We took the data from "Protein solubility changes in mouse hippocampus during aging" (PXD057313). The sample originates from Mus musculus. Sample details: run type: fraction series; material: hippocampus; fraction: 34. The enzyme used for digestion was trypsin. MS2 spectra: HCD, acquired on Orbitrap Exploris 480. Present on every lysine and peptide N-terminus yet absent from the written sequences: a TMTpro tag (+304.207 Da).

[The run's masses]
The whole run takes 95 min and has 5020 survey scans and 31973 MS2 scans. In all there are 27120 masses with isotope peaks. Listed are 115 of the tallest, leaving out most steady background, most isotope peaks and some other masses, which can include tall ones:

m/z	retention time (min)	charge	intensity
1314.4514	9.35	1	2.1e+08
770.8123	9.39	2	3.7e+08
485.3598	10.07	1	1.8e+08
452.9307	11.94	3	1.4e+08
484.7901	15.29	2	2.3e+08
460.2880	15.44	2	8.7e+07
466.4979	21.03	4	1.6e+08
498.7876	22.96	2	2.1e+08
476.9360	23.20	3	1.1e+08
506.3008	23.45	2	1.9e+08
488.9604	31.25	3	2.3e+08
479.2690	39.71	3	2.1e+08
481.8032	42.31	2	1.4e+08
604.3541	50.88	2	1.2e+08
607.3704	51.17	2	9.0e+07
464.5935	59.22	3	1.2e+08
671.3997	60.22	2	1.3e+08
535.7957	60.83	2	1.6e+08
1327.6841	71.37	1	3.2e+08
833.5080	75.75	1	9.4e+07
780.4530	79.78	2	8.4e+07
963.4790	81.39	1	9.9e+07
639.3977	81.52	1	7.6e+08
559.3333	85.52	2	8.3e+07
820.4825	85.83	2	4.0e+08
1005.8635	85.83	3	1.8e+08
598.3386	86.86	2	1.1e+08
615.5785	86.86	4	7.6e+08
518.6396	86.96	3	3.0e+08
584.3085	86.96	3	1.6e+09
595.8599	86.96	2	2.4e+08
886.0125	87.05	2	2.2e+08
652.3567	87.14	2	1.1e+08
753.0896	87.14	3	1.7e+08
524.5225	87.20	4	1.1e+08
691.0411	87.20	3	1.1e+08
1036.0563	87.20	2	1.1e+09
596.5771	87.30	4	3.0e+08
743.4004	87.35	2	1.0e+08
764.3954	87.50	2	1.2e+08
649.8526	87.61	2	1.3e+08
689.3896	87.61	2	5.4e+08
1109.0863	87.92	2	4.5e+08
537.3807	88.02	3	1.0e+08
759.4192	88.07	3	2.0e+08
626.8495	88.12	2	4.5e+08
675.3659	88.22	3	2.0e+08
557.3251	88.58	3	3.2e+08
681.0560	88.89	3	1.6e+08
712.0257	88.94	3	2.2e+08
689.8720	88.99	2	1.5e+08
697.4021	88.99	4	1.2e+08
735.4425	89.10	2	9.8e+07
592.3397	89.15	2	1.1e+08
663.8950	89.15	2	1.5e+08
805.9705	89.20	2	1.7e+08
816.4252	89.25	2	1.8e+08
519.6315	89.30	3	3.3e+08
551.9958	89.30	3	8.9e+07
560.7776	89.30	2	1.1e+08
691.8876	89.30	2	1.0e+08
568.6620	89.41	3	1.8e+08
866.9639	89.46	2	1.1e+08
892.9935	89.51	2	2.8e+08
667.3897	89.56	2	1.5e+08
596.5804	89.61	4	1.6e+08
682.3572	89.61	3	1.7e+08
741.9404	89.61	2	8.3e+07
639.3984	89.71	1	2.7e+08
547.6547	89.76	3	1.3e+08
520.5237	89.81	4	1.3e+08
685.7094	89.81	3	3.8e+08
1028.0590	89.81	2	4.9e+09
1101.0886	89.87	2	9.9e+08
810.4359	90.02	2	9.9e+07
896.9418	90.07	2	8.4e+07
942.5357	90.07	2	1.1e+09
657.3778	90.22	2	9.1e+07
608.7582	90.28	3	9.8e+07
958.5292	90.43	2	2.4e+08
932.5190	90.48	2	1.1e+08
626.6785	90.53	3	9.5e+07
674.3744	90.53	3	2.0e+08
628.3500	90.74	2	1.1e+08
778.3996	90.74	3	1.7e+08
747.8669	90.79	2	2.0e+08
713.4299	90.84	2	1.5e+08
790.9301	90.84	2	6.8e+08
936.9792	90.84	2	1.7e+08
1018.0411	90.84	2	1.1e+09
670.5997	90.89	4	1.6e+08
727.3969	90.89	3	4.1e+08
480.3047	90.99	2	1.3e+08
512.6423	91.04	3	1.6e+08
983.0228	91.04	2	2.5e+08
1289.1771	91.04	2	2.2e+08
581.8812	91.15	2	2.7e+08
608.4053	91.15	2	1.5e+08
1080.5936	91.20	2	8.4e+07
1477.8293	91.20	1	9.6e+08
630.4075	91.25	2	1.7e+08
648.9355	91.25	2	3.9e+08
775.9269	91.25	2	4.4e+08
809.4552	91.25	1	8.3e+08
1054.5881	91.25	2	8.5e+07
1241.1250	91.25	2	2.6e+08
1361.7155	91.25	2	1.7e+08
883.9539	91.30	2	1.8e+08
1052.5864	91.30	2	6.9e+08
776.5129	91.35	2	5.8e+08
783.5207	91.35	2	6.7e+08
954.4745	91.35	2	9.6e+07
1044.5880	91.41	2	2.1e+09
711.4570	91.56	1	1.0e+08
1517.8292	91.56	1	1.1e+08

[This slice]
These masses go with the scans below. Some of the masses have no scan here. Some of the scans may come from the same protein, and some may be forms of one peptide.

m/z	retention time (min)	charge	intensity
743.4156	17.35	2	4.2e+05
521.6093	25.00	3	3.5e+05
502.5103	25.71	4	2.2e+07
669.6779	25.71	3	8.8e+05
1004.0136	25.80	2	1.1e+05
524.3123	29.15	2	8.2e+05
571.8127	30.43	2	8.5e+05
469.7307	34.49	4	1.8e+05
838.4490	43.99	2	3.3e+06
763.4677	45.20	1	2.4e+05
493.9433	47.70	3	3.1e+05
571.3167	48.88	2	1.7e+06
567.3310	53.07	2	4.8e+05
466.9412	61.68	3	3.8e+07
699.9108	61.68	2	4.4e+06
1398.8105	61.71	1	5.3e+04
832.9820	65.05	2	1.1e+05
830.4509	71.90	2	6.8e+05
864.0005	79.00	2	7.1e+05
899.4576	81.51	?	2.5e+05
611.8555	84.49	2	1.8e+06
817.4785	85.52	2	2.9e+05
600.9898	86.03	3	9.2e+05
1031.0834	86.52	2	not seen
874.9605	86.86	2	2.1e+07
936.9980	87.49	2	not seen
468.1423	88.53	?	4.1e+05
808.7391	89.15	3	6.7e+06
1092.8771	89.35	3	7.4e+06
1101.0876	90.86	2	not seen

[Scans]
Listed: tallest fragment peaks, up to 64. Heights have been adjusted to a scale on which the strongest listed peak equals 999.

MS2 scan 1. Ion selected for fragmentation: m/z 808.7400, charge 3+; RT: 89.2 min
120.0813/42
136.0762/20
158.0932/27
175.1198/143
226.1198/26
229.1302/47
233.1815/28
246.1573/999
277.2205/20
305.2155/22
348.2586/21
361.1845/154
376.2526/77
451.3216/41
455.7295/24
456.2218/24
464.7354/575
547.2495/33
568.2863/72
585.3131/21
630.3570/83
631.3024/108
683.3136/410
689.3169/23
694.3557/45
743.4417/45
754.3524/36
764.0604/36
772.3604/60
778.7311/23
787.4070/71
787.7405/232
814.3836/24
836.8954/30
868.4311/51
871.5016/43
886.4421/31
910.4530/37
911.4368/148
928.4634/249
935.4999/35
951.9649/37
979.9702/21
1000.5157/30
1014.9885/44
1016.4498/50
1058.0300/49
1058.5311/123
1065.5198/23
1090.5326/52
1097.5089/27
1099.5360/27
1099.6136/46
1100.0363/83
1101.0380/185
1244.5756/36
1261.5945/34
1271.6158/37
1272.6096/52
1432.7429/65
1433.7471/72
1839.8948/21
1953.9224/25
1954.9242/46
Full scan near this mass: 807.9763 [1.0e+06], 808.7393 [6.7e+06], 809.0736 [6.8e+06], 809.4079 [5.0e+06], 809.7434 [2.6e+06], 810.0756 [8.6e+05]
Leading candidate: AM(ox)GNLQIDFADPQRADDAR - secure
Protein: Guanine nucleotide-binding protein G(i) subunit alpha-2 (Gnai2, P08752)
Fragment annotation: F immonium (120.0813); y1-NH3 (158.0932); y1 (175.1198); internal PQ (226.1198); y2-NH3 (229.1302); y2 (246.1573); whole tag (305.2155); a1 (348.2586); y3 (361.1845); b1 (376.2526); y8-H2O(2+) (455.7295); y8-NH3(2+) (456.2218); y8(2+) (464.7354); y5 (547.2495); internal PQRAD (568.2863); b4-CH4SO (630.3570); y11(2+) (631.3024); internal PQRADD (683.3136); b4 (694.3557); b5-CH4SO (743.4417); p-CH4SO(3+) (787.4070); y7-NH3 (814.3836); b6-CH4SO (871.5016); y8-H2O (910.4530); y8-NH3 (911.4368); y8 (928.4634); b6 (935.4999); y10-NH3 (1097.5089); b8-CH4SO (1099.6136); y11-NH3 (1244.5756); y11 (1261.5945); b11-CH4SO (1432.7429); b11-CH4SO iso1 (1433.7471)

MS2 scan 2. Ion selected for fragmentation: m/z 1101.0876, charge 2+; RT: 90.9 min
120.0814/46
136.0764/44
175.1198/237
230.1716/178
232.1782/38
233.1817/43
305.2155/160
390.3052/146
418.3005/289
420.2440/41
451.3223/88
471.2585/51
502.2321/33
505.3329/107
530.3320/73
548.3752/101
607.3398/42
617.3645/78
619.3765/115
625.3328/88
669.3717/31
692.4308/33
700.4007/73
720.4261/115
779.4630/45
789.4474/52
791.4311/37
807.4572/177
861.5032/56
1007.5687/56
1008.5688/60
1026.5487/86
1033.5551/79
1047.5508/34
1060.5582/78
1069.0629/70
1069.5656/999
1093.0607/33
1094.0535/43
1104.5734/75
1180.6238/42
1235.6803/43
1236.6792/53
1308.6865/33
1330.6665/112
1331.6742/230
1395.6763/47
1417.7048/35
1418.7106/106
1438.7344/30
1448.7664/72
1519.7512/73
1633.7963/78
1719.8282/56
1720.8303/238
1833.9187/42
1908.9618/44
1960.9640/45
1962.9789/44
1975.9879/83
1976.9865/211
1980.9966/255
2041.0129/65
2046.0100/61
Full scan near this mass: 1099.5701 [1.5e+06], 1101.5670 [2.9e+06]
Leading candidate: SQSFPDVEPQLPQAPTR - probable
Protein: Tensin-1 (Tns1, E9Q0S6)
Fragment annotation: F immonium (120.0814); y1 (175.1198); whole tag (305.2155); b3 (607.3398); y6 (669.3717); y9 (1007.5687); y9 iso1 (1008.5688); b7-H2O (1047.5508); y11 (1235.6803); y11 iso1 (1236.6792); b15-NH3 (1908.9618)

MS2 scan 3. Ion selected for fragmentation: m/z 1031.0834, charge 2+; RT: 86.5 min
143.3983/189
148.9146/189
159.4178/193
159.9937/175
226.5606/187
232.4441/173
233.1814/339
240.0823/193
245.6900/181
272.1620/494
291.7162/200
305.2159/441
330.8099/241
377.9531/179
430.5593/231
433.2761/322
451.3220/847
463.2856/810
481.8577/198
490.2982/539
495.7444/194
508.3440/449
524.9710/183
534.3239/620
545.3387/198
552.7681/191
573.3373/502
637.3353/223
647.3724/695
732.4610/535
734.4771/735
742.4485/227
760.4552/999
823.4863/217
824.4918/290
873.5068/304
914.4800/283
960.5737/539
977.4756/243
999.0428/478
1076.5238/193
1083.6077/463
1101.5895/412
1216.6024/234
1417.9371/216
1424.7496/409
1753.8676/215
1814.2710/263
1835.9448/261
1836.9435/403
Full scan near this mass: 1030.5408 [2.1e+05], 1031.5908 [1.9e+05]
Leading candidate: QTPIENNPEPSVK - secure
Protein: Ankyrin repeat and sterile alpha motif domain-containing protein 1B (Anks1b, Q8BIZ1)
Fragment annotation: whole tag (305.2159); b1 (433.2761); y1 (451.3220); b2 (534.3239); y4 (734.4771); b5 (873.5068); y6 (960.5737); b7 (1101.5895); b10 (1424.7496)

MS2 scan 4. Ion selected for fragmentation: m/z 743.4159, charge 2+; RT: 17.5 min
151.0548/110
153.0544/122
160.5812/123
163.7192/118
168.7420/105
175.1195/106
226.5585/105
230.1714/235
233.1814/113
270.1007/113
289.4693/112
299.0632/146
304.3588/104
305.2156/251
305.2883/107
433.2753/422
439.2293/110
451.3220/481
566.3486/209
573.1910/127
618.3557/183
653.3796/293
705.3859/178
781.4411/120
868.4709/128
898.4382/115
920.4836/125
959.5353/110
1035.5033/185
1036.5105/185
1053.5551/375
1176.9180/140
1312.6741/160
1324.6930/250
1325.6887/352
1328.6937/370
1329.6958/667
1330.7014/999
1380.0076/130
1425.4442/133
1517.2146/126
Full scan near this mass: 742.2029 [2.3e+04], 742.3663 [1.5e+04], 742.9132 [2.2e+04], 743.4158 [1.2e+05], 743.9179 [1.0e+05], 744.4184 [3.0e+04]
Leading candidate: QGGASQSDK - secure
Protein: Solute carrier family 2, facilitated glucose transporter member 1 (Slc2a1, P17809)
Fragment annotation: whole tag (305.2156); b1 (433.2753); y1 (451.3220); y2 (566.3486); b4 (618.3557); y3 (653.3796); b5 (705.3859); y4 (781.4411); y5 (868.4709); b7 (920.4836); b8 (1035.5033); b8 iso1 (1036.5105); y8 (1053.5551)

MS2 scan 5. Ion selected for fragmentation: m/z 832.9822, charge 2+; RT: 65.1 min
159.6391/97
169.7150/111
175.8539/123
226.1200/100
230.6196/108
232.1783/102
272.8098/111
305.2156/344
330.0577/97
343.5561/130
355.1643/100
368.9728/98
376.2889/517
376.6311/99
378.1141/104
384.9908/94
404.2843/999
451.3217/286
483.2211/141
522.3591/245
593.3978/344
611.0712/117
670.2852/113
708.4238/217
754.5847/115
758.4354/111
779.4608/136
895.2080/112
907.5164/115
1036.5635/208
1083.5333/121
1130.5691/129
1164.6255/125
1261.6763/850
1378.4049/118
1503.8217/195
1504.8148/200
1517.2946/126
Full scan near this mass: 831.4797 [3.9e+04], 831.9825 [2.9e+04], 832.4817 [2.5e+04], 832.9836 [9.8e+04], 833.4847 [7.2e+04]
Leading candidate: VPQEQADAAK - secure
Protein: Adhesion G protein-coupled receptor B3 (Adgrb3, Q80ZF8)
Fragment annotation: internal PQ (226.1200); whole tag (305.2156); internal PQE (355.1643); a1 (376.2889); b1 (404.2843); y1 (451.3217); internal PQEQ (483.2211); y2 (522.3591); y3 (593.3978); y4 (708.4238); b4 (758.4354); y5 (779.4608); y6 (907.5164); y7 (1036.5635); y8 (1164.6255); y9 (1261.6763)

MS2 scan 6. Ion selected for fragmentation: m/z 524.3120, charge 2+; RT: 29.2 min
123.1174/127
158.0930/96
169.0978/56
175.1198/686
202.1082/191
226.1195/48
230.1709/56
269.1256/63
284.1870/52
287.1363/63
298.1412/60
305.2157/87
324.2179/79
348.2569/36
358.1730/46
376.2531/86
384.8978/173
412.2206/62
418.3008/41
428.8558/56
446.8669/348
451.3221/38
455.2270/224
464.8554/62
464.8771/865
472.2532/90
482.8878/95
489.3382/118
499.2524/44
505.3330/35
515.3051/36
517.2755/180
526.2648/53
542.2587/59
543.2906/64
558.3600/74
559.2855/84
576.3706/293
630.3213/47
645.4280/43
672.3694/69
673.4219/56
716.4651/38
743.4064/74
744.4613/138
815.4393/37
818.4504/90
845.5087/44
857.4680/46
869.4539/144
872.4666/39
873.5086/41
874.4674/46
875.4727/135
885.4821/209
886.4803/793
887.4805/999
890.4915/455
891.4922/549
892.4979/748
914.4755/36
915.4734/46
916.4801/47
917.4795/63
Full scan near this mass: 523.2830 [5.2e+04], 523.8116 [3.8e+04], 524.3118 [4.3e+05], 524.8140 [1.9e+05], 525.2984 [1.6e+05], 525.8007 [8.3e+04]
Leading candidate: ALSPAER - secure
Protein: Protein scribble homolog (Scrib, Q80U72)
Fragment annotation: y1-NH3 (158.0930); y1 (175.1198); y2-NH3 (287.1363); internal PAE (298.1412); whole tag (305.2157); a1 (348.2569); y3-NH3 (358.1730); b1 (376.2531); y4-NH3 (455.2270); y4 (472.2532); b2 (489.3382); p-H2O(2+) (515.3051); y5-NH3 (542.2587); b3-H2O (558.3600); y5 (559.2855); b3 (576.3706); a4 (645.4280); y6 (672.3694); b4 (673.4219); a5 (716.4651); b5 (744.4613); a6 (845.5087); b6 (873.5086)

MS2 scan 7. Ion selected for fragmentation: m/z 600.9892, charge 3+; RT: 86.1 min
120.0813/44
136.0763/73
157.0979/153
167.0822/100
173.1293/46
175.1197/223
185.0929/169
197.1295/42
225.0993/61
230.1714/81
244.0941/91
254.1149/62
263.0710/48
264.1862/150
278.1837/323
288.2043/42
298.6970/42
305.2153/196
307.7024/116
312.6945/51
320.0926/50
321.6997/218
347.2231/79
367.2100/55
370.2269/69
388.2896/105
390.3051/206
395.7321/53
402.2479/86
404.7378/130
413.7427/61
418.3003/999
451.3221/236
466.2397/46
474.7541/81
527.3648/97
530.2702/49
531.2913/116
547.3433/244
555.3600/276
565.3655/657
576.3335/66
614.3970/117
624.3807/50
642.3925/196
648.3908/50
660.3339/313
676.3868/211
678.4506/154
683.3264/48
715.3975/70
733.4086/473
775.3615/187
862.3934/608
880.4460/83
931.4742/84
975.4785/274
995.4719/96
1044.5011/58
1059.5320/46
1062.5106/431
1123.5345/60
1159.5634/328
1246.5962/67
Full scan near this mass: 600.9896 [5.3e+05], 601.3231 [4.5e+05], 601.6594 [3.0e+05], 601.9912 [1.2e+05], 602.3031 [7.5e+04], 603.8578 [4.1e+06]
Leading candidate: LHSPSLSDEENLR - secure
Protein: 6-pyruvoyl tetrahydrobiopterin synthase (Pts, Q9R1Z7)
Fragment annotation: internal SP-CO (157.0979); internal SP-H2O (167.0822); y1 (175.1197); internal SP (185.0929); internal HS (225.0993); internal EN (244.0941); b2(2+) (278.1837); y2 (288.2043); whole tag (305.2153); b3-H2O(2+) (312.6945); b3(2+) (321.6997); b4(2+) (370.2269); a1 (390.3051); y3 (402.2479); b5-H2O(2+) (404.7378); b5(2+) (413.7427); b1 (418.3003); a2 (527.3648); y4 (531.2913); b2 (555.3600); a3 (614.3970); b3-H2O (624.3807); b3 (642.3925); y5 (660.3339); y12-H2O(2+) (683.3264); y6 (775.3615); y7 (862.3934); y8 (975.4785); y9-H2O (1044.5011); y9 (1062.5106); y10 (1159.5634); y11 (1246.5962)

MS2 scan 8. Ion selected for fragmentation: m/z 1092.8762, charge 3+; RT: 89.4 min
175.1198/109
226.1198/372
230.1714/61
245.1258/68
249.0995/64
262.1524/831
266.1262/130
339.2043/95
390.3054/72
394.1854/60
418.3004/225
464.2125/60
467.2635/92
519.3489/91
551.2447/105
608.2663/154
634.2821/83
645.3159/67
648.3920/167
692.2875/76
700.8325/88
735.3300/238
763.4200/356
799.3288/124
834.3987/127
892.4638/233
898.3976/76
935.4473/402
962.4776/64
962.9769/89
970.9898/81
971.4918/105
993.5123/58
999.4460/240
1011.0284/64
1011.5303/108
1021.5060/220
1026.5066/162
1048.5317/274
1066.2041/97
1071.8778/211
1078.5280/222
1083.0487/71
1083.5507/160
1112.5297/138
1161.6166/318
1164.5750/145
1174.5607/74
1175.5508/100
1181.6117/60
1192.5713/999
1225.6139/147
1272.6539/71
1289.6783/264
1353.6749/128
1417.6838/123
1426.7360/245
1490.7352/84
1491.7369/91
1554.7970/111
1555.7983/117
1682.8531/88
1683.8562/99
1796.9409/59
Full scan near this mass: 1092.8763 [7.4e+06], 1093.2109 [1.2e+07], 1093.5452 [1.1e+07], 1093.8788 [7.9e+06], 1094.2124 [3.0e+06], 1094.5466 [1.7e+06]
Leading candidate: LTEDEEGNPQLQQHQLITVTM(ox)SSDSR - secure
Protein: Pyruvate dehydrogenase protein X component, mitochondrial (Pdhx, Q8BKZ9)
Fragment annotation: y1 (175.1198); internal PQ (226.1198); y2-NH3 (245.1258); y2 (262.1524); internal QH (266.1262); internal PQL (339.2043); a1 (390.3054); internal QQH (394.1854); b1 (418.3004); y4 (464.2125); internal PQLQ (467.2635); b2 (519.3489); y5 (551.2447); y6-CH4SO (634.2821); b3 (648.3920); y7-CH4SO (735.3300); b4 (763.4200); y7 (799.3288); y8-CH4SO (834.3987); b5 (892.4638); y8 (898.3976); y9-CH4SO (935.4473); b14(2+) (962.4776); b14(2+) iso1 (962.9769); a6 (993.5123); y9 (999.4460); b6 (1021.5060); b15(2+) (1026.5066); y10-CH4SO (1048.5317); b7 (1078.5280); b16(2+) (1083.0487); b16(2+) iso1 (1083.5507); y10 (1112.5297); y11-CH4SO (1161.6166); a8 (1164.5750); b8-H2O (1174.5607); b8-NH3 (1175.5508); b18-NH3(2+) (1181.6117); b8 (1192.5713); y11 (1225.6139); y12-CH4SO (1289.6783); y12 (1353.6749); b10 (1417.6838); y13-CH4SO (1426.7360); y13 (1490.7352); y13 iso1 (1491.7369); y14-CH4SO (1554.7970); y14-CH4SO iso1 (1555.7983); y15-CH4SO (1682.8531); y15-CH4SO iso1 (1683.8562)

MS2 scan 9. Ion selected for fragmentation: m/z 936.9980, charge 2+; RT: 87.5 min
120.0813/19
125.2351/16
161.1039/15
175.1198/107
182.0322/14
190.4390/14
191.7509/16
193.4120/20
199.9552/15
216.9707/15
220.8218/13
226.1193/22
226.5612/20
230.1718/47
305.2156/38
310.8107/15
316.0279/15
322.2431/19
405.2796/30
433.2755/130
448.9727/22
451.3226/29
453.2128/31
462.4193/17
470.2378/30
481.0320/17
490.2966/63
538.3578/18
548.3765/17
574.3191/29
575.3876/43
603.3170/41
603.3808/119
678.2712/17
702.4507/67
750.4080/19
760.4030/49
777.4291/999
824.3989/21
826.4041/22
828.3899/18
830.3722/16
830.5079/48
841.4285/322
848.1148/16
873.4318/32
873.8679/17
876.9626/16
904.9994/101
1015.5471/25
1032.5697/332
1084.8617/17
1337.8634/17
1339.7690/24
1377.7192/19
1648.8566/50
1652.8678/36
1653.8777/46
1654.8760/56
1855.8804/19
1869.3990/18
Leading candidate: QGIVQSDPPIPM(ox)DR - secure
Protein: ADP-ribosylation factor-binding protein GGA3 (Gga3, Q8BMI3)
Fragment annotation: y1 (175.1198); whole tag (305.2156); a1 (405.2796); b1 (433.2755); y4-CH4SO (470.2378); b2 (490.2966); a3 (575.3876); b3 (603.3808); b4 (702.4507); y7-CH4SO (777.4291); y7-NH3 (824.3989); b5 (830.5079); y7 (841.4285); p-CH4SO(2+) (904.9994); b7-NH3 (1015.5471); b7 (1032.5697); b10 (1339.7690)

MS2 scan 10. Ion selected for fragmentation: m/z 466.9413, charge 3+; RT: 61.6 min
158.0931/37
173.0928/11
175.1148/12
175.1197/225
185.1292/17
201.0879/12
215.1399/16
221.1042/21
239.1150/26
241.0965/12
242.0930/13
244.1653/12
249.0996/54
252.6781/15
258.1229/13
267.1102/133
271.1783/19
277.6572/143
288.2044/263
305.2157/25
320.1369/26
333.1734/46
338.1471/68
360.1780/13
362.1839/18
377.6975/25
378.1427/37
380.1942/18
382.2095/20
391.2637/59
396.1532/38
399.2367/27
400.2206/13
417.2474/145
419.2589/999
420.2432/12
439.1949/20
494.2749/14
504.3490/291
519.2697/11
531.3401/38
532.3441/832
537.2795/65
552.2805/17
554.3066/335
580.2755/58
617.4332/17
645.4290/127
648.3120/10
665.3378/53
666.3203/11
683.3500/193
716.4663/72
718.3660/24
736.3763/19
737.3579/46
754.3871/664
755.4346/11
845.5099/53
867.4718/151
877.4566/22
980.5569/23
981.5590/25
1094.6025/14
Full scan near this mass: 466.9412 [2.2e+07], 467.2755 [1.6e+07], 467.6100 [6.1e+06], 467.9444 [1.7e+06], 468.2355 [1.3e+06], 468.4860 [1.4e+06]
Leading candidate: NIIAEHEIR - secure
Protein: Ankyrin repeat and sterile alpha motif domain-containing protein 1B (Anks1b, Q8BIZ1)
Fragment annotation: y1-NH3 (158.0931); internal AE-CO (173.0928); y1 (175.1197); internal IA (185.1292); internal AE (201.0879); internal EH-CO (239.1150); internal EH-H2O (249.0996); internal EH (267.1102); y2-NH3 (271.1783); y4(2+) (277.6572); y2 (288.2044); whole tag (305.2157); internal AEH-H2O (320.1369); y5-H2O(2+) (333.1734); internal AEH (338.1471); internal HEI-H2O (362.1839); y6(2+) (377.6975); internal EHE-H2O (378.1427); internal HEI (380.1942); a1 (391.2637); internal EHE (396.1532); y3-H2O (399.2367); y3-NH3 (400.2206); y3 (417.2474); b1 (419.2589); a2 (504.3490); b2 (532.3441); y4-NH3 (537.2795); y4 (554.3066); a3 (617.4332); b3 (645.4290); y5-H2O (665.3378); y5-NH3 (666.3203); y5 (683.3500); b4 (716.4663); y6-H2O (736.3763); y6-NH3 (737.3579); y6 (754.3871); b5 (845.5099); y7 (867.4718); y8 (980.5569); y8 iso1 (981.5590)

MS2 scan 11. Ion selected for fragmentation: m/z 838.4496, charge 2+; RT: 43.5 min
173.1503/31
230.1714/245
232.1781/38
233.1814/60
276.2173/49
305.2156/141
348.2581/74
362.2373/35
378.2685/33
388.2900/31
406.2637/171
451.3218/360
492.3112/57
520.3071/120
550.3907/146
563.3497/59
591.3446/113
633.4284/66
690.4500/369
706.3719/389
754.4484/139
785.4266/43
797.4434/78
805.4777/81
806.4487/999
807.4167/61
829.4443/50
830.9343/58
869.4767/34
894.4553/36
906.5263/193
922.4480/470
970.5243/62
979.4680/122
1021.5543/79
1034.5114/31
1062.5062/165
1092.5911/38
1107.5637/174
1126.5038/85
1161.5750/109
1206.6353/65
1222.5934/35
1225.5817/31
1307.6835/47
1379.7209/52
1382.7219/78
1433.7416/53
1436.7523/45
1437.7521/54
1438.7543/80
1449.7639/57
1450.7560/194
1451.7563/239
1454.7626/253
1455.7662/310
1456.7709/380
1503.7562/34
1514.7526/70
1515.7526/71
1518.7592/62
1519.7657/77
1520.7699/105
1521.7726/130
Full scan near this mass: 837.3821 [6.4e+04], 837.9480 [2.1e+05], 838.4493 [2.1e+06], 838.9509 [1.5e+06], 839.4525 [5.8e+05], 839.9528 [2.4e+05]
Leading candidate: TNADTDGM(ox)VK - secure
Protein: Dihydrolipoyl dehydrogenase, mitochondrial (Dld, O08749)
Fragment annotation: whole tag (305.2156); a1 (378.2685); b1 (406.2637); y1 (451.3218); a2 (492.3112); b2 (520.3071); y2 (550.3907); a3 (563.3497); b3 (591.3446); y3-CH4SO (633.4284); y4-CH4SO (690.4500); b4 (706.3719); y4 (754.4484); y5-CH4SO (805.4777); p-CH4SO(2+) (806.4487); b5 (807.4167); p-H2O(2+) (829.4443); y5 (869.4767); a6 (894.4553); y6-CH4SO (906.5263); b6 (922.4480); y6 (970.5243); b7 (979.4680); y7-CH4SO (1021.5543); b8-CH4SO (1062.5062); y8-CH4SO (1092.5911); b8 (1126.5038); b9-CH4SO (1161.5750); y9-CH4SO (1206.6353); b9 (1225.5817)

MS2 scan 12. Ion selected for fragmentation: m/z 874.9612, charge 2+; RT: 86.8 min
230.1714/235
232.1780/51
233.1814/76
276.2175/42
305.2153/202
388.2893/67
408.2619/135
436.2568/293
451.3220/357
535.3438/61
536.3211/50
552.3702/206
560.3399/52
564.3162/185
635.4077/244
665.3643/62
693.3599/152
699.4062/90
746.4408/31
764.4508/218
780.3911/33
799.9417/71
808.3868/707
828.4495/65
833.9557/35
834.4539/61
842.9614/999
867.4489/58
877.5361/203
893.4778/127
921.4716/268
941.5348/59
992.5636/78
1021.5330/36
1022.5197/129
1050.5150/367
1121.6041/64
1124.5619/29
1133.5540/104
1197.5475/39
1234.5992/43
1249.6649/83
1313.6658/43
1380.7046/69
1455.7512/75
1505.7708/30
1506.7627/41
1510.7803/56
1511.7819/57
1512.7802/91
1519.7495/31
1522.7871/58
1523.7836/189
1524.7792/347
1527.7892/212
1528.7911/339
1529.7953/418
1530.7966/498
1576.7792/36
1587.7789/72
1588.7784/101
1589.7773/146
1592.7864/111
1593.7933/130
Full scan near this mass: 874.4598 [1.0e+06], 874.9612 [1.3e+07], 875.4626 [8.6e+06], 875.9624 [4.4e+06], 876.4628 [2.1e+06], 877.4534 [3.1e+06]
Leading candidate: MQEDIEM(ox)TK - secure
Protein: Excitatory amino acid transporter 2 (Slc1a2, P43006)
Fragment annotation: whole tag (305.2153); a1 (408.2619); b1 (436.2568); y1 (451.3220); y2-NH3 (535.3438); a2 (536.3211); y2 (552.3702); b2 (564.3162); y3-CH4SO (635.4077); a3 (665.3643); b3 (693.3599); y3 (699.4062); y4-CH4SO (764.4508); a4 (780.3911); b4 (808.3868); y4 (828.4495); p-CH4SO(2+) (842.9614); y5-CH4SO (877.5361); a5 (893.4778); b5 (921.4716); y5 (941.5348); y6-CH4SO (992.5636); a6 (1022.5197); b6 (1050.5150); y7-CH4SO (1121.6041); b7-CH4SO (1133.5540); b7 (1197.5475); b8-CH4SO (1234.5992); y8-CH4SO (1249.6649); y8 (1313.6658)

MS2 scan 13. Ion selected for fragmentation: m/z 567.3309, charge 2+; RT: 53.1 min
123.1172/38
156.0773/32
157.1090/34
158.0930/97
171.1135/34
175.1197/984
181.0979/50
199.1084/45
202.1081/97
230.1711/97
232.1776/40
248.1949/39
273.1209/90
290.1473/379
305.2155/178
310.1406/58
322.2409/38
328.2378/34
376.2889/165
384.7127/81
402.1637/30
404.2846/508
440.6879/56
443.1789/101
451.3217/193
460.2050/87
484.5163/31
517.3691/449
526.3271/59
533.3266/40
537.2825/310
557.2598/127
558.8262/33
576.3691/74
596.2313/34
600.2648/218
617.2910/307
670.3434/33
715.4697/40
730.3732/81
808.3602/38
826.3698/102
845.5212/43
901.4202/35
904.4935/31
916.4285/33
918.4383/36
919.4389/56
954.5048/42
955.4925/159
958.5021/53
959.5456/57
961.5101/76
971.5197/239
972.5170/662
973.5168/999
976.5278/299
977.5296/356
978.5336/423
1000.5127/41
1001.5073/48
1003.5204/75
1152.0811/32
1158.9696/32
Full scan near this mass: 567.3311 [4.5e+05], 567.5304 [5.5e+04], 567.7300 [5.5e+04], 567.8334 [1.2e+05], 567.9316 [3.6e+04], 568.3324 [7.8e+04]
Leading candidate: VIPTEDR - uncertain; else VLPTEDR - uncertain
The I/L forms fit the peaks equally well.
Protein: Leucine rich adaptor protein 1 (Lurap1, Q9D6I9) (or a close relative)
Fragment annotation for the leading candidate: y1-H2O (157.1090); y1-NH3 (158.0930); y1 (175.1197); y2-NH3 (273.1209); y2 (290.1473); whole tag (305.2155); a1 (376.2889); y3-NH3 (402.1637); b1 (404.2846); internal PTED (443.1789); b2 (517.3691); y5-NH3 (600.2648); y5 (617.2910); b4 (715.4697); y6 (730.3732); b6 (959.5456)

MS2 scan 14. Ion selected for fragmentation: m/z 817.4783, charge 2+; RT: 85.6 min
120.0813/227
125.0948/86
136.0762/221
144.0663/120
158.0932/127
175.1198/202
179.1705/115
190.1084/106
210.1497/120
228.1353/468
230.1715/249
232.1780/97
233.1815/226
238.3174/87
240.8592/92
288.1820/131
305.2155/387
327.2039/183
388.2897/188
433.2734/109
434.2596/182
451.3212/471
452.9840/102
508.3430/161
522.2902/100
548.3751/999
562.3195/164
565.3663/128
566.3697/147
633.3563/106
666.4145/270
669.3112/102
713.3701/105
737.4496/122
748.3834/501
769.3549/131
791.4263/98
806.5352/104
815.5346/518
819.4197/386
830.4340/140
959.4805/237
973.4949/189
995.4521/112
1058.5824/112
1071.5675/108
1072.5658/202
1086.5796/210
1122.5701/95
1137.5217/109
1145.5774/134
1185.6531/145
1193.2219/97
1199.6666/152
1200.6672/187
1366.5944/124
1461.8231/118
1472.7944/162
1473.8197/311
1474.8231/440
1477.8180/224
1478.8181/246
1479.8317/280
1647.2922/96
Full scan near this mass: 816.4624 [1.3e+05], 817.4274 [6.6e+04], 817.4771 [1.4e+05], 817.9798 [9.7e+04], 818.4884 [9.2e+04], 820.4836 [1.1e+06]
Leading candidate: QEADAPGLPK - secure
Protein: Zinc finger and BTB domain containing 47 (Zbtb47, E9PZ11)
Fragment annotation: whole tag (305.2155); b1 (433.2734); y1 (451.3212); y2 (548.3751); b2 (562.3195); b3 (633.3563); b4 (748.3834); a5 (791.4263); y5 (815.5346); b5 (819.4197); b7 (973.4949); a8 (1058.5824); b8 (1086.5796)

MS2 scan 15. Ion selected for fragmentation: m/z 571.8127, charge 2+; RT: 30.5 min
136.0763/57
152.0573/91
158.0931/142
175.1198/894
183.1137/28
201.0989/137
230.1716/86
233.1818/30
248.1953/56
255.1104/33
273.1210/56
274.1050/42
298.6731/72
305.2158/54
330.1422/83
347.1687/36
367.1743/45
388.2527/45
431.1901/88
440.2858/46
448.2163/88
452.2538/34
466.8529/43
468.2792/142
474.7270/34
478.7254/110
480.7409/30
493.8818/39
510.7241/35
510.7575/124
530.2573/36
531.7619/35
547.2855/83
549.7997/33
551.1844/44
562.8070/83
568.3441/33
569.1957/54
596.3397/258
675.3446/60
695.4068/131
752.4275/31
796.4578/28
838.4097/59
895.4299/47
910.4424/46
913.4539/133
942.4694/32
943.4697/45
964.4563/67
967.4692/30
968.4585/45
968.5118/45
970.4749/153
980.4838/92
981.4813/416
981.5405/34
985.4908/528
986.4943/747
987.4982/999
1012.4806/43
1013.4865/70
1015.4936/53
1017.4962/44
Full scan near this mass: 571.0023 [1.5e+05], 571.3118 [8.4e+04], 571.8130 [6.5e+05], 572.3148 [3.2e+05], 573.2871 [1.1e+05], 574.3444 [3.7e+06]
Leading candidate: YQVTGDR - secure
Protein: m7GpppX diphosphatase (Dcps, Q9DAR7)
Fragment annotation: Y immonium (136.0763); y1-NH3 (158.0931); y1 (175.1198); y2-NH3 (273.1210); internal TGD (274.1050); whole tag (305.2158); y3-NH3 (330.1422); y3 (347.1687); y4-NH3 (431.1901); a1 (440.2858); y4 (448.2163); b1 (468.2792); y5-NH3 (530.2573); y5 (547.2855); p-H2O(2+) (562.8070); a2 (568.3441); b2 (596.3397); y6 (675.3446); b3 (695.4068); b4 (796.4578); b6 (968.5118)

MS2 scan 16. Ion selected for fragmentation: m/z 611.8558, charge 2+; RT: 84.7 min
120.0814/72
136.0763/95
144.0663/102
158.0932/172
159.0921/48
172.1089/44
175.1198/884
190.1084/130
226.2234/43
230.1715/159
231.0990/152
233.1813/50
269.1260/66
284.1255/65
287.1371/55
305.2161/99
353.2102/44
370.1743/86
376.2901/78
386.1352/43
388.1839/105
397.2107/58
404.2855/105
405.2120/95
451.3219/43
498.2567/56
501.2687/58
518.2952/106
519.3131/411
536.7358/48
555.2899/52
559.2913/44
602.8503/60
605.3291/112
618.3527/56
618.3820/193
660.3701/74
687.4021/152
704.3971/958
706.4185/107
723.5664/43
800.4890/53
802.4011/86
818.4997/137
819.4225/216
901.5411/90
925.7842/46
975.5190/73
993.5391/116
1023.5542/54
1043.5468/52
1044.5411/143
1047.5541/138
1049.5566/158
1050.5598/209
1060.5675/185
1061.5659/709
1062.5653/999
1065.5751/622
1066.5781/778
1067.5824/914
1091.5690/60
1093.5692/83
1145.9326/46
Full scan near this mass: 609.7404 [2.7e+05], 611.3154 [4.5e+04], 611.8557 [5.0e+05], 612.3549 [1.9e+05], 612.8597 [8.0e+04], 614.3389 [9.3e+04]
Leading candidate: VDVSLTER - secure
Protein: Vacuolar protein sorting-associated protein 53 homolog (Vps53, Q8CCB4)
Fragment annotation: y1-NH3 (158.0932); y1 (175.1198); y2-NH3 (287.1371); whole tag (305.2161); a1 (376.2901); y3-NH3 (388.1839); b1 (404.2855); y3 (405.2120); y4-NH3 (501.2687); y4 (518.2952); b2 (519.3131); p-H2O(2+) (602.8503); y5 (605.3291); b3 (618.3820); b4-H2O (687.4021); y6 (704.3971); b5-H2O (800.4890); y7-NH3 (802.4011); b5 (818.4997); y7 (819.4225); b6-H2O (901.5411)

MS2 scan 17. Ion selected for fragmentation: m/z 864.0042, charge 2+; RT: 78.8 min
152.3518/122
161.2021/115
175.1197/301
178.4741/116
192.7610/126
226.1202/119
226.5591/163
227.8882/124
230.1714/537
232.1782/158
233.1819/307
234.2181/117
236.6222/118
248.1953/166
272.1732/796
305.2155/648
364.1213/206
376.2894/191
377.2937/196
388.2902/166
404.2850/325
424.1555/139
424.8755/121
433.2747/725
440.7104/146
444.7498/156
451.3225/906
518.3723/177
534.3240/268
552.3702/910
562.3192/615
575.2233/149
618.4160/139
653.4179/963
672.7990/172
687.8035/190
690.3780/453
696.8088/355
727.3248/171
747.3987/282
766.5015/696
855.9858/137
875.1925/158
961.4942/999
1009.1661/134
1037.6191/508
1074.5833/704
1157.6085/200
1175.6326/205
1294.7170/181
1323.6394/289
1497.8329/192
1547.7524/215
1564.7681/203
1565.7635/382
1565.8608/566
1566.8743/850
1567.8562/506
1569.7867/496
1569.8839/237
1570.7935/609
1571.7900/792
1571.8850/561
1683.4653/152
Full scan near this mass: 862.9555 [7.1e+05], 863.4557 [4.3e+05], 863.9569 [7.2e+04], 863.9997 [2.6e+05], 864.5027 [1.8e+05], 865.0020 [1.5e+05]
Leading candidate: QEQGDVLTTK - secure
Protein: VPS10 domain-containing receptor SorCS2 (Sorcs2, Q9EPR5)
Fragment annotation: whole tag (305.2155); b1 (433.2747); y1 (451.3225); a2 (534.3240); y2 (552.3702); b2 (562.3192); y3 (653.4179); b3 (690.3780); b4 (747.3987); y4 (766.5015); b6 (961.4942); y7 (1037.6191); b7 (1074.5833); b8-H2O (1157.6085); b8 (1175.6326); y9 (1294.7170)

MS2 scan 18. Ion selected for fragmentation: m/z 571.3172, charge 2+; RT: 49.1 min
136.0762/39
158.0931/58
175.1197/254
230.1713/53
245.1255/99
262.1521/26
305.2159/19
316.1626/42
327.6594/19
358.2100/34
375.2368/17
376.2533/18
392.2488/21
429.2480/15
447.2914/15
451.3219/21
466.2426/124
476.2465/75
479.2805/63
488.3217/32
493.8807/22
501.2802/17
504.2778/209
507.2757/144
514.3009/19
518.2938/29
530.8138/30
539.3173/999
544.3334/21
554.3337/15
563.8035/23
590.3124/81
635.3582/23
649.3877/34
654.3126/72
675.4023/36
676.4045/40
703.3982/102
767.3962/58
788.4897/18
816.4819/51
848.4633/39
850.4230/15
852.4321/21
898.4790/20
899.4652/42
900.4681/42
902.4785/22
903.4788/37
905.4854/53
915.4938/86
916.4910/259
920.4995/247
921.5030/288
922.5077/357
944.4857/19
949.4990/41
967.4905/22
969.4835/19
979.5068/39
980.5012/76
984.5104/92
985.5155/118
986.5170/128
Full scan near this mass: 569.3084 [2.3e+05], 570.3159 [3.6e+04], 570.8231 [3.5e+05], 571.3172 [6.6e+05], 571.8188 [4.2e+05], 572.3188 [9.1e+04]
Leading candidate: SDM(ox)LLSR - secure
Protein: Protein NipSnap homolog 2 (Nipsnap2, O55126)
Fragment annotation: y1-NH3 (158.0931); y1 (175.1197); y2-NH3 (245.1255); y2 (262.1521); whole tag (305.2159); y3-NH3 (358.2100); y3 (375.2368); b1 (392.2488); a2 (479.2805); y4 (488.3217); b2 (507.2757); p-CH4SO(2+) (539.3173); b3-CH4SO (590.3124); y5 (635.3582); b3 (654.3126); b4-CH4SO (703.3982); b4 (767.3962); b5-CH4SO (816.4819); b6-H2O (949.4990)

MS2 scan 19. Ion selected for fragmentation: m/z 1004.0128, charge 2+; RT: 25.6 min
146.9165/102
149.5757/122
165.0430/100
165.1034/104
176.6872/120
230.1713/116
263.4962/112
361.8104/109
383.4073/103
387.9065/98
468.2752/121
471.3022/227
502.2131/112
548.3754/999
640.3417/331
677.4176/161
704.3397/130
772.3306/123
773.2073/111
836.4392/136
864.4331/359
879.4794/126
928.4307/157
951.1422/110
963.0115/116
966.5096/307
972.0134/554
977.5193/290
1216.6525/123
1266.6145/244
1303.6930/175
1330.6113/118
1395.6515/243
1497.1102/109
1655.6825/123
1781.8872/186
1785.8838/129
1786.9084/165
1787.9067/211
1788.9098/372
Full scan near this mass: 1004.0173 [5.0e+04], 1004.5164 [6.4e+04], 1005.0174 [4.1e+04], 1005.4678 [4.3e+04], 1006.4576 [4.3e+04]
Leading candidate: M(ox)HDSHLSSDEPK - secure
Protein: Excitatory amino acid transporter 2 (Slc1a2, P43006)
Fragment annotation: y2 (548.3754); b3-CH4SO (640.3417); y3 (677.4176); b3 (704.3397); b5-CH4SO (864.4331); y5 (879.4794); b5 (928.4307); y6 (966.5096); p-CH4SO(2+) (972.0134); b6-CH4SO (977.5193); y8 (1216.6525); b9-CH4SO (1266.6145); y9 (1303.6930); b9 (1330.6113); b10-CH4SO (1395.6515)

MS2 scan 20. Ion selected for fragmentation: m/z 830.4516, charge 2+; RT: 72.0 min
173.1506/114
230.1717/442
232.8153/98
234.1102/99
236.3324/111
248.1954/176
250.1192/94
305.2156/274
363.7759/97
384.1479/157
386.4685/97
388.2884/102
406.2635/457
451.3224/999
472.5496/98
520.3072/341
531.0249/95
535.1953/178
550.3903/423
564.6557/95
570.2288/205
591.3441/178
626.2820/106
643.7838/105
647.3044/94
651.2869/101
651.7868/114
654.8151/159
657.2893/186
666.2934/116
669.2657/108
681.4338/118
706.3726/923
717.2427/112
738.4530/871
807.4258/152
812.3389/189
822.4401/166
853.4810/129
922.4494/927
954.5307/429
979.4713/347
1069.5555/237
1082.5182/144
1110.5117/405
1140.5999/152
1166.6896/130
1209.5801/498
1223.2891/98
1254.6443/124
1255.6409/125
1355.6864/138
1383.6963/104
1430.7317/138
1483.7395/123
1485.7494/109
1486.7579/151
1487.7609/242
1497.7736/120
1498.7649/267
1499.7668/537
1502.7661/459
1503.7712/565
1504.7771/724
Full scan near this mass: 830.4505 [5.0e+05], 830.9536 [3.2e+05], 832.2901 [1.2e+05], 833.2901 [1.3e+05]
Compared with scan 11, the neutral mass is about 16.00 Da lighter. Shared peaks include scan 11's b2, b3, b4, b5, b6, b7, y1 and y2. Moved by the same mass: scan 11's b8 to 1110.5117, b9 to 1209.5801, y4 to 738.4530, y5 to 853.4810, y6 to 954.5307.
Leading candidate: TNADTDGMVK - secure
Protein: Dihydrolipoyl dehydrogenase, mitochondrial (Dld, O08749)
Fragment annotation: whole tag (305.2156); b1 (406.2635); y1 (451.3224); b2 (520.3072); y2 (550.3903); b3 (591.3441); y3 (681.4338); b4 (706.3726); y4 (738.4530); b5 (807.4258); y5 (853.4810); b6 (922.4494); y6 (954.5307); b7 (979.4713); y7 (1069.5555); a8 (1082.5182); b8 (1110.5117); y8 (1140.5999); b9 (1209.5801); y9 (1254.6443); y9 iso1 (1255.6409)

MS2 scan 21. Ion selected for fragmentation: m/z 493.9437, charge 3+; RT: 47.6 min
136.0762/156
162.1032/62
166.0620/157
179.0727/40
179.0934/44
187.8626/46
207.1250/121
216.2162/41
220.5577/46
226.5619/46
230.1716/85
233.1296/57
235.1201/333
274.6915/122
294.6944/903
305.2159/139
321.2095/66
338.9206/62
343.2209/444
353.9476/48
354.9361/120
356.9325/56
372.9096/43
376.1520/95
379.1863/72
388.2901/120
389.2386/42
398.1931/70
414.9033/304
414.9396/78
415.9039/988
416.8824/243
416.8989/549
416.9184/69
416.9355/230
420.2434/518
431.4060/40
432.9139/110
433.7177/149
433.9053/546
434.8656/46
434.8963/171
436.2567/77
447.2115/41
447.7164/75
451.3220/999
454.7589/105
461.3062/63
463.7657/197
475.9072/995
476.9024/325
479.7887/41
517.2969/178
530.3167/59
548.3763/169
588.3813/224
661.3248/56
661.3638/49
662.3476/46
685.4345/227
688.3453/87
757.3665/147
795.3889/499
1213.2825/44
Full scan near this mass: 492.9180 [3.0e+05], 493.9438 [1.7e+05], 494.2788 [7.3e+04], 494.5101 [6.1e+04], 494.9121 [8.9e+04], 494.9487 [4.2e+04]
Leading candidate: DPYDPHK - probable
Protein: Interferon regulatory factor 3 (Irf3, P70671)
Fragment annotation: Y immonium (136.0762); y2(2+) (294.6944); whole tag (305.2159); y3(2+) (343.2209); internal PYD (376.1520); b1 (420.2434); y1 (451.3220); b2 (517.2969); y2 (588.3813); b3-H2O (662.3476); y3 (685.4345); b4 (795.3889)

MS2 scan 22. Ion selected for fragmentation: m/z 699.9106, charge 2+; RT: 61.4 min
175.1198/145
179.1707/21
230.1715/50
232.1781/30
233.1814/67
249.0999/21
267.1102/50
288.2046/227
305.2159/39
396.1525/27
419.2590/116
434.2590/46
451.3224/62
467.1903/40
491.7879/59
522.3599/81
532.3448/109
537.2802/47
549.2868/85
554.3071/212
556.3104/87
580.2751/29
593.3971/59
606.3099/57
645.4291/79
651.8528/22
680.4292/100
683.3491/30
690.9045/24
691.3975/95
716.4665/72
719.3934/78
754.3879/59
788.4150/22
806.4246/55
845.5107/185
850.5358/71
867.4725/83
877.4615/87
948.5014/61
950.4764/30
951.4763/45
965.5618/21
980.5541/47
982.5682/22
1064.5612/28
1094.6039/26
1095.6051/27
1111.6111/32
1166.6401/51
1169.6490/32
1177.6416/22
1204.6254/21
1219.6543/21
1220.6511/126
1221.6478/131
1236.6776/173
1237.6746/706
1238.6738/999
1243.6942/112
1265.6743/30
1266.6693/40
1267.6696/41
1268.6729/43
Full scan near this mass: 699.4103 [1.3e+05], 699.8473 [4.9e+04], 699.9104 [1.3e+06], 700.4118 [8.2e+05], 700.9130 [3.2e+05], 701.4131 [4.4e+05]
The same neutral mass as scan 10, at another charge and at about the same time. Recurring here: scan 10's b5, y1, y2, y4, y5, y6, y7 and y8.
Leading candidate: NIIAEHEIR - secure
Protein: Ankyrin repeat and sterile alpha motif domain-containing protein 1B (Anks1b, Q8BIZ1)
Fragment annotation: y1 (175.1198); y2 (288.2046); whole tag (305.2159); internal EHE (396.1525); b1 (419.2590); internal AEHE (467.1903); b6(2+) (491.7879); b2 (532.3448); y4-NH3 (537.2802); y4 (554.3071); b7(2+) (556.3104); b3 (645.4291); y5 (683.3491); p-H2O(2+) (690.9045); p-NH3(2+) (691.3975); b4 (716.4665); y6 (754.3879); b5 (845.5107); y7 (867.4725); y8 (980.5541); b6 (982.5682); b7 (1111.6111)
Looks chimeric with: EDGISAAK [z=2] - y1 (451.3224); y2 (522.3599); b2 (549.2868); y3 (593.3971); b3 (606.3099); y4 (680.4292); b4 (719.3934); b5 (806.4246); y6 (850.5358); b6 (877.4615); b7 (948.5014); y7 (965.5618)

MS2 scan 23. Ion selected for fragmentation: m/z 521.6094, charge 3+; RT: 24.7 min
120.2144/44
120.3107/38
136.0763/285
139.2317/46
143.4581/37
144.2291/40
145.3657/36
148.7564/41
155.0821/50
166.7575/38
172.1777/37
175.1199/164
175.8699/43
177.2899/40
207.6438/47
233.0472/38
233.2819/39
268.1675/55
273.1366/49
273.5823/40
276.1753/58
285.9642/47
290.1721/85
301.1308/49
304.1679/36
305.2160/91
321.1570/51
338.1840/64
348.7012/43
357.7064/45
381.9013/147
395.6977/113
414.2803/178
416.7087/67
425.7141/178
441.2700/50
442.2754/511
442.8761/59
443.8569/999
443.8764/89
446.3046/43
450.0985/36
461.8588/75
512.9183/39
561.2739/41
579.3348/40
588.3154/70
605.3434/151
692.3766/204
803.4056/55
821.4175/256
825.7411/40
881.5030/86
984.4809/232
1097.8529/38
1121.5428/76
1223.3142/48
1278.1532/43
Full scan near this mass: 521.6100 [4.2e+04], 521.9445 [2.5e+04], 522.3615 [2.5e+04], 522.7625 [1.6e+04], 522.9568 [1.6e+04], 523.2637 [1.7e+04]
Leading candidate: HHYESPGIYR - secure
Protein: VPS10 domain-containing receptor SorCS2 (Sorcs2, Q9EPR5)
Fragment annotation: Y immonium (136.0763); internal PG (155.0821); y1 (175.1199); internal PGI (268.1675); internal HY-CO (273.1366); b2(2+) (290.1721); internal HY (301.1308); whole tag (305.2160); y2-NH3 (321.1570); y2 (338.1840); a1 (414.2803); b1 (442.2754); y9(2+) (561.2739); b2 (579.3348); y5-NH3 (588.3154); y5 (605.3434); y6 (692.3766); y7-H2O (803.4056); y7 (821.4175); y8 (984.4809); y9 (1121.5428)

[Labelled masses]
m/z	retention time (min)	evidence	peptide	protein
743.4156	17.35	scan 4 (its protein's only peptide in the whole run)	QGGASQSDK	Slc2a1 (rests on one peptide)
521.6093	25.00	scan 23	HHYESPGIYR	Sorcs2
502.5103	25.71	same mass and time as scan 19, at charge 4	M(ox)HDSHLSSDEPK	Slc1a2
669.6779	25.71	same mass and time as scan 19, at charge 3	M(ox)HDSHLSSDEPK	Slc1a2
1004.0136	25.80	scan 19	M(ox)HDSHLSSDEPK	Slc1a2
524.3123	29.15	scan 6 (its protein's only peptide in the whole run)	ALSPAER	Scrib (rests on one peptide)
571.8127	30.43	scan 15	YQVTGDR	Dcps
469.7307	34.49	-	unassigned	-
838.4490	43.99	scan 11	TNADTDGM(ox)VK	Dld
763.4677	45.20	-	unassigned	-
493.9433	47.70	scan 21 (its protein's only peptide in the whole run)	DPYDPHK	Irf3 (rests on one peptide)
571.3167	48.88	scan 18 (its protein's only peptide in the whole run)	SDM(ox)LLSR	Nipsnap2 (rests on one peptide)
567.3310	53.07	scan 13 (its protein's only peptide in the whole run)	VIPTEDR (I or L uncertain)	Lurap1 (or a close relative) (rests on one peptide)
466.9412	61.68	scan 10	NIIAEHEIR	Anks1b
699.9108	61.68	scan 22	NIIAEHEIR	Anks1b
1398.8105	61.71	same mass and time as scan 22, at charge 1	NIIAEHEIR	Anks1b
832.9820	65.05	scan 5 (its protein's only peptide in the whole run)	VPQEQADAAK	Adgrb3 (rests on one peptide)
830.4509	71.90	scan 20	TNADTDGMVK	Dld
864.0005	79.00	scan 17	QEQGDVLTTK	Sorcs2
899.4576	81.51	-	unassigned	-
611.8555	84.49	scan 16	VDVSLTER	Vps53
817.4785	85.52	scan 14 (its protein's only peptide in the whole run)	QEADAPGLPK	Zbtb47 (rests on one peptide)
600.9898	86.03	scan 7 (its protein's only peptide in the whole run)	LHSPSLSDEENLR	Pts (rests on one peptide)
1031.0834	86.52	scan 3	QTPIENNPEPSVK	Anks1b
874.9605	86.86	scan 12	MQEDIEM(ox)TK	Slc1a2
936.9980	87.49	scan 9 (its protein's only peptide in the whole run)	QGIVQSDPPIPM(ox)DR	Gga3 (rests on one peptide)
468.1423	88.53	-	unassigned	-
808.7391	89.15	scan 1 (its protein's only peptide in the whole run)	AM(ox)GNLQIDFADPQRADDAR	Gnai2 (rests on one peptide)
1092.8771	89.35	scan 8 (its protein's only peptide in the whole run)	LTEDEEGNPQLQQHQLITVTM(ox)SSDSR	Pdhx (rests on one peptide)
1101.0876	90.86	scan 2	SQSFPDVEPQLPQAPTR	Tns1

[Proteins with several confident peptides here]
- Scans 3, 10 and 22: 2 peptides of Ankyrin repeat and sterile alpha motif domain-containing protein 1B (Anks1b, Q8BIZ1). These scans cover residues 650-662 and 1122-1130 of its 1259 residues.
- Scans 12 and 19: 2 peptides of Excitatory amino acid transporter 2 (Slc1a2, P43006). These scans cover residues 18-29 and 509-517 of its 572 residues.
- Scans 17 and 23: 2 peptides of VPS10 domain-containing receptor SorCS2 (Sorcs2, Q9EPR5). These scans cover residues 806-815 and 840-849 of its 1159 residues.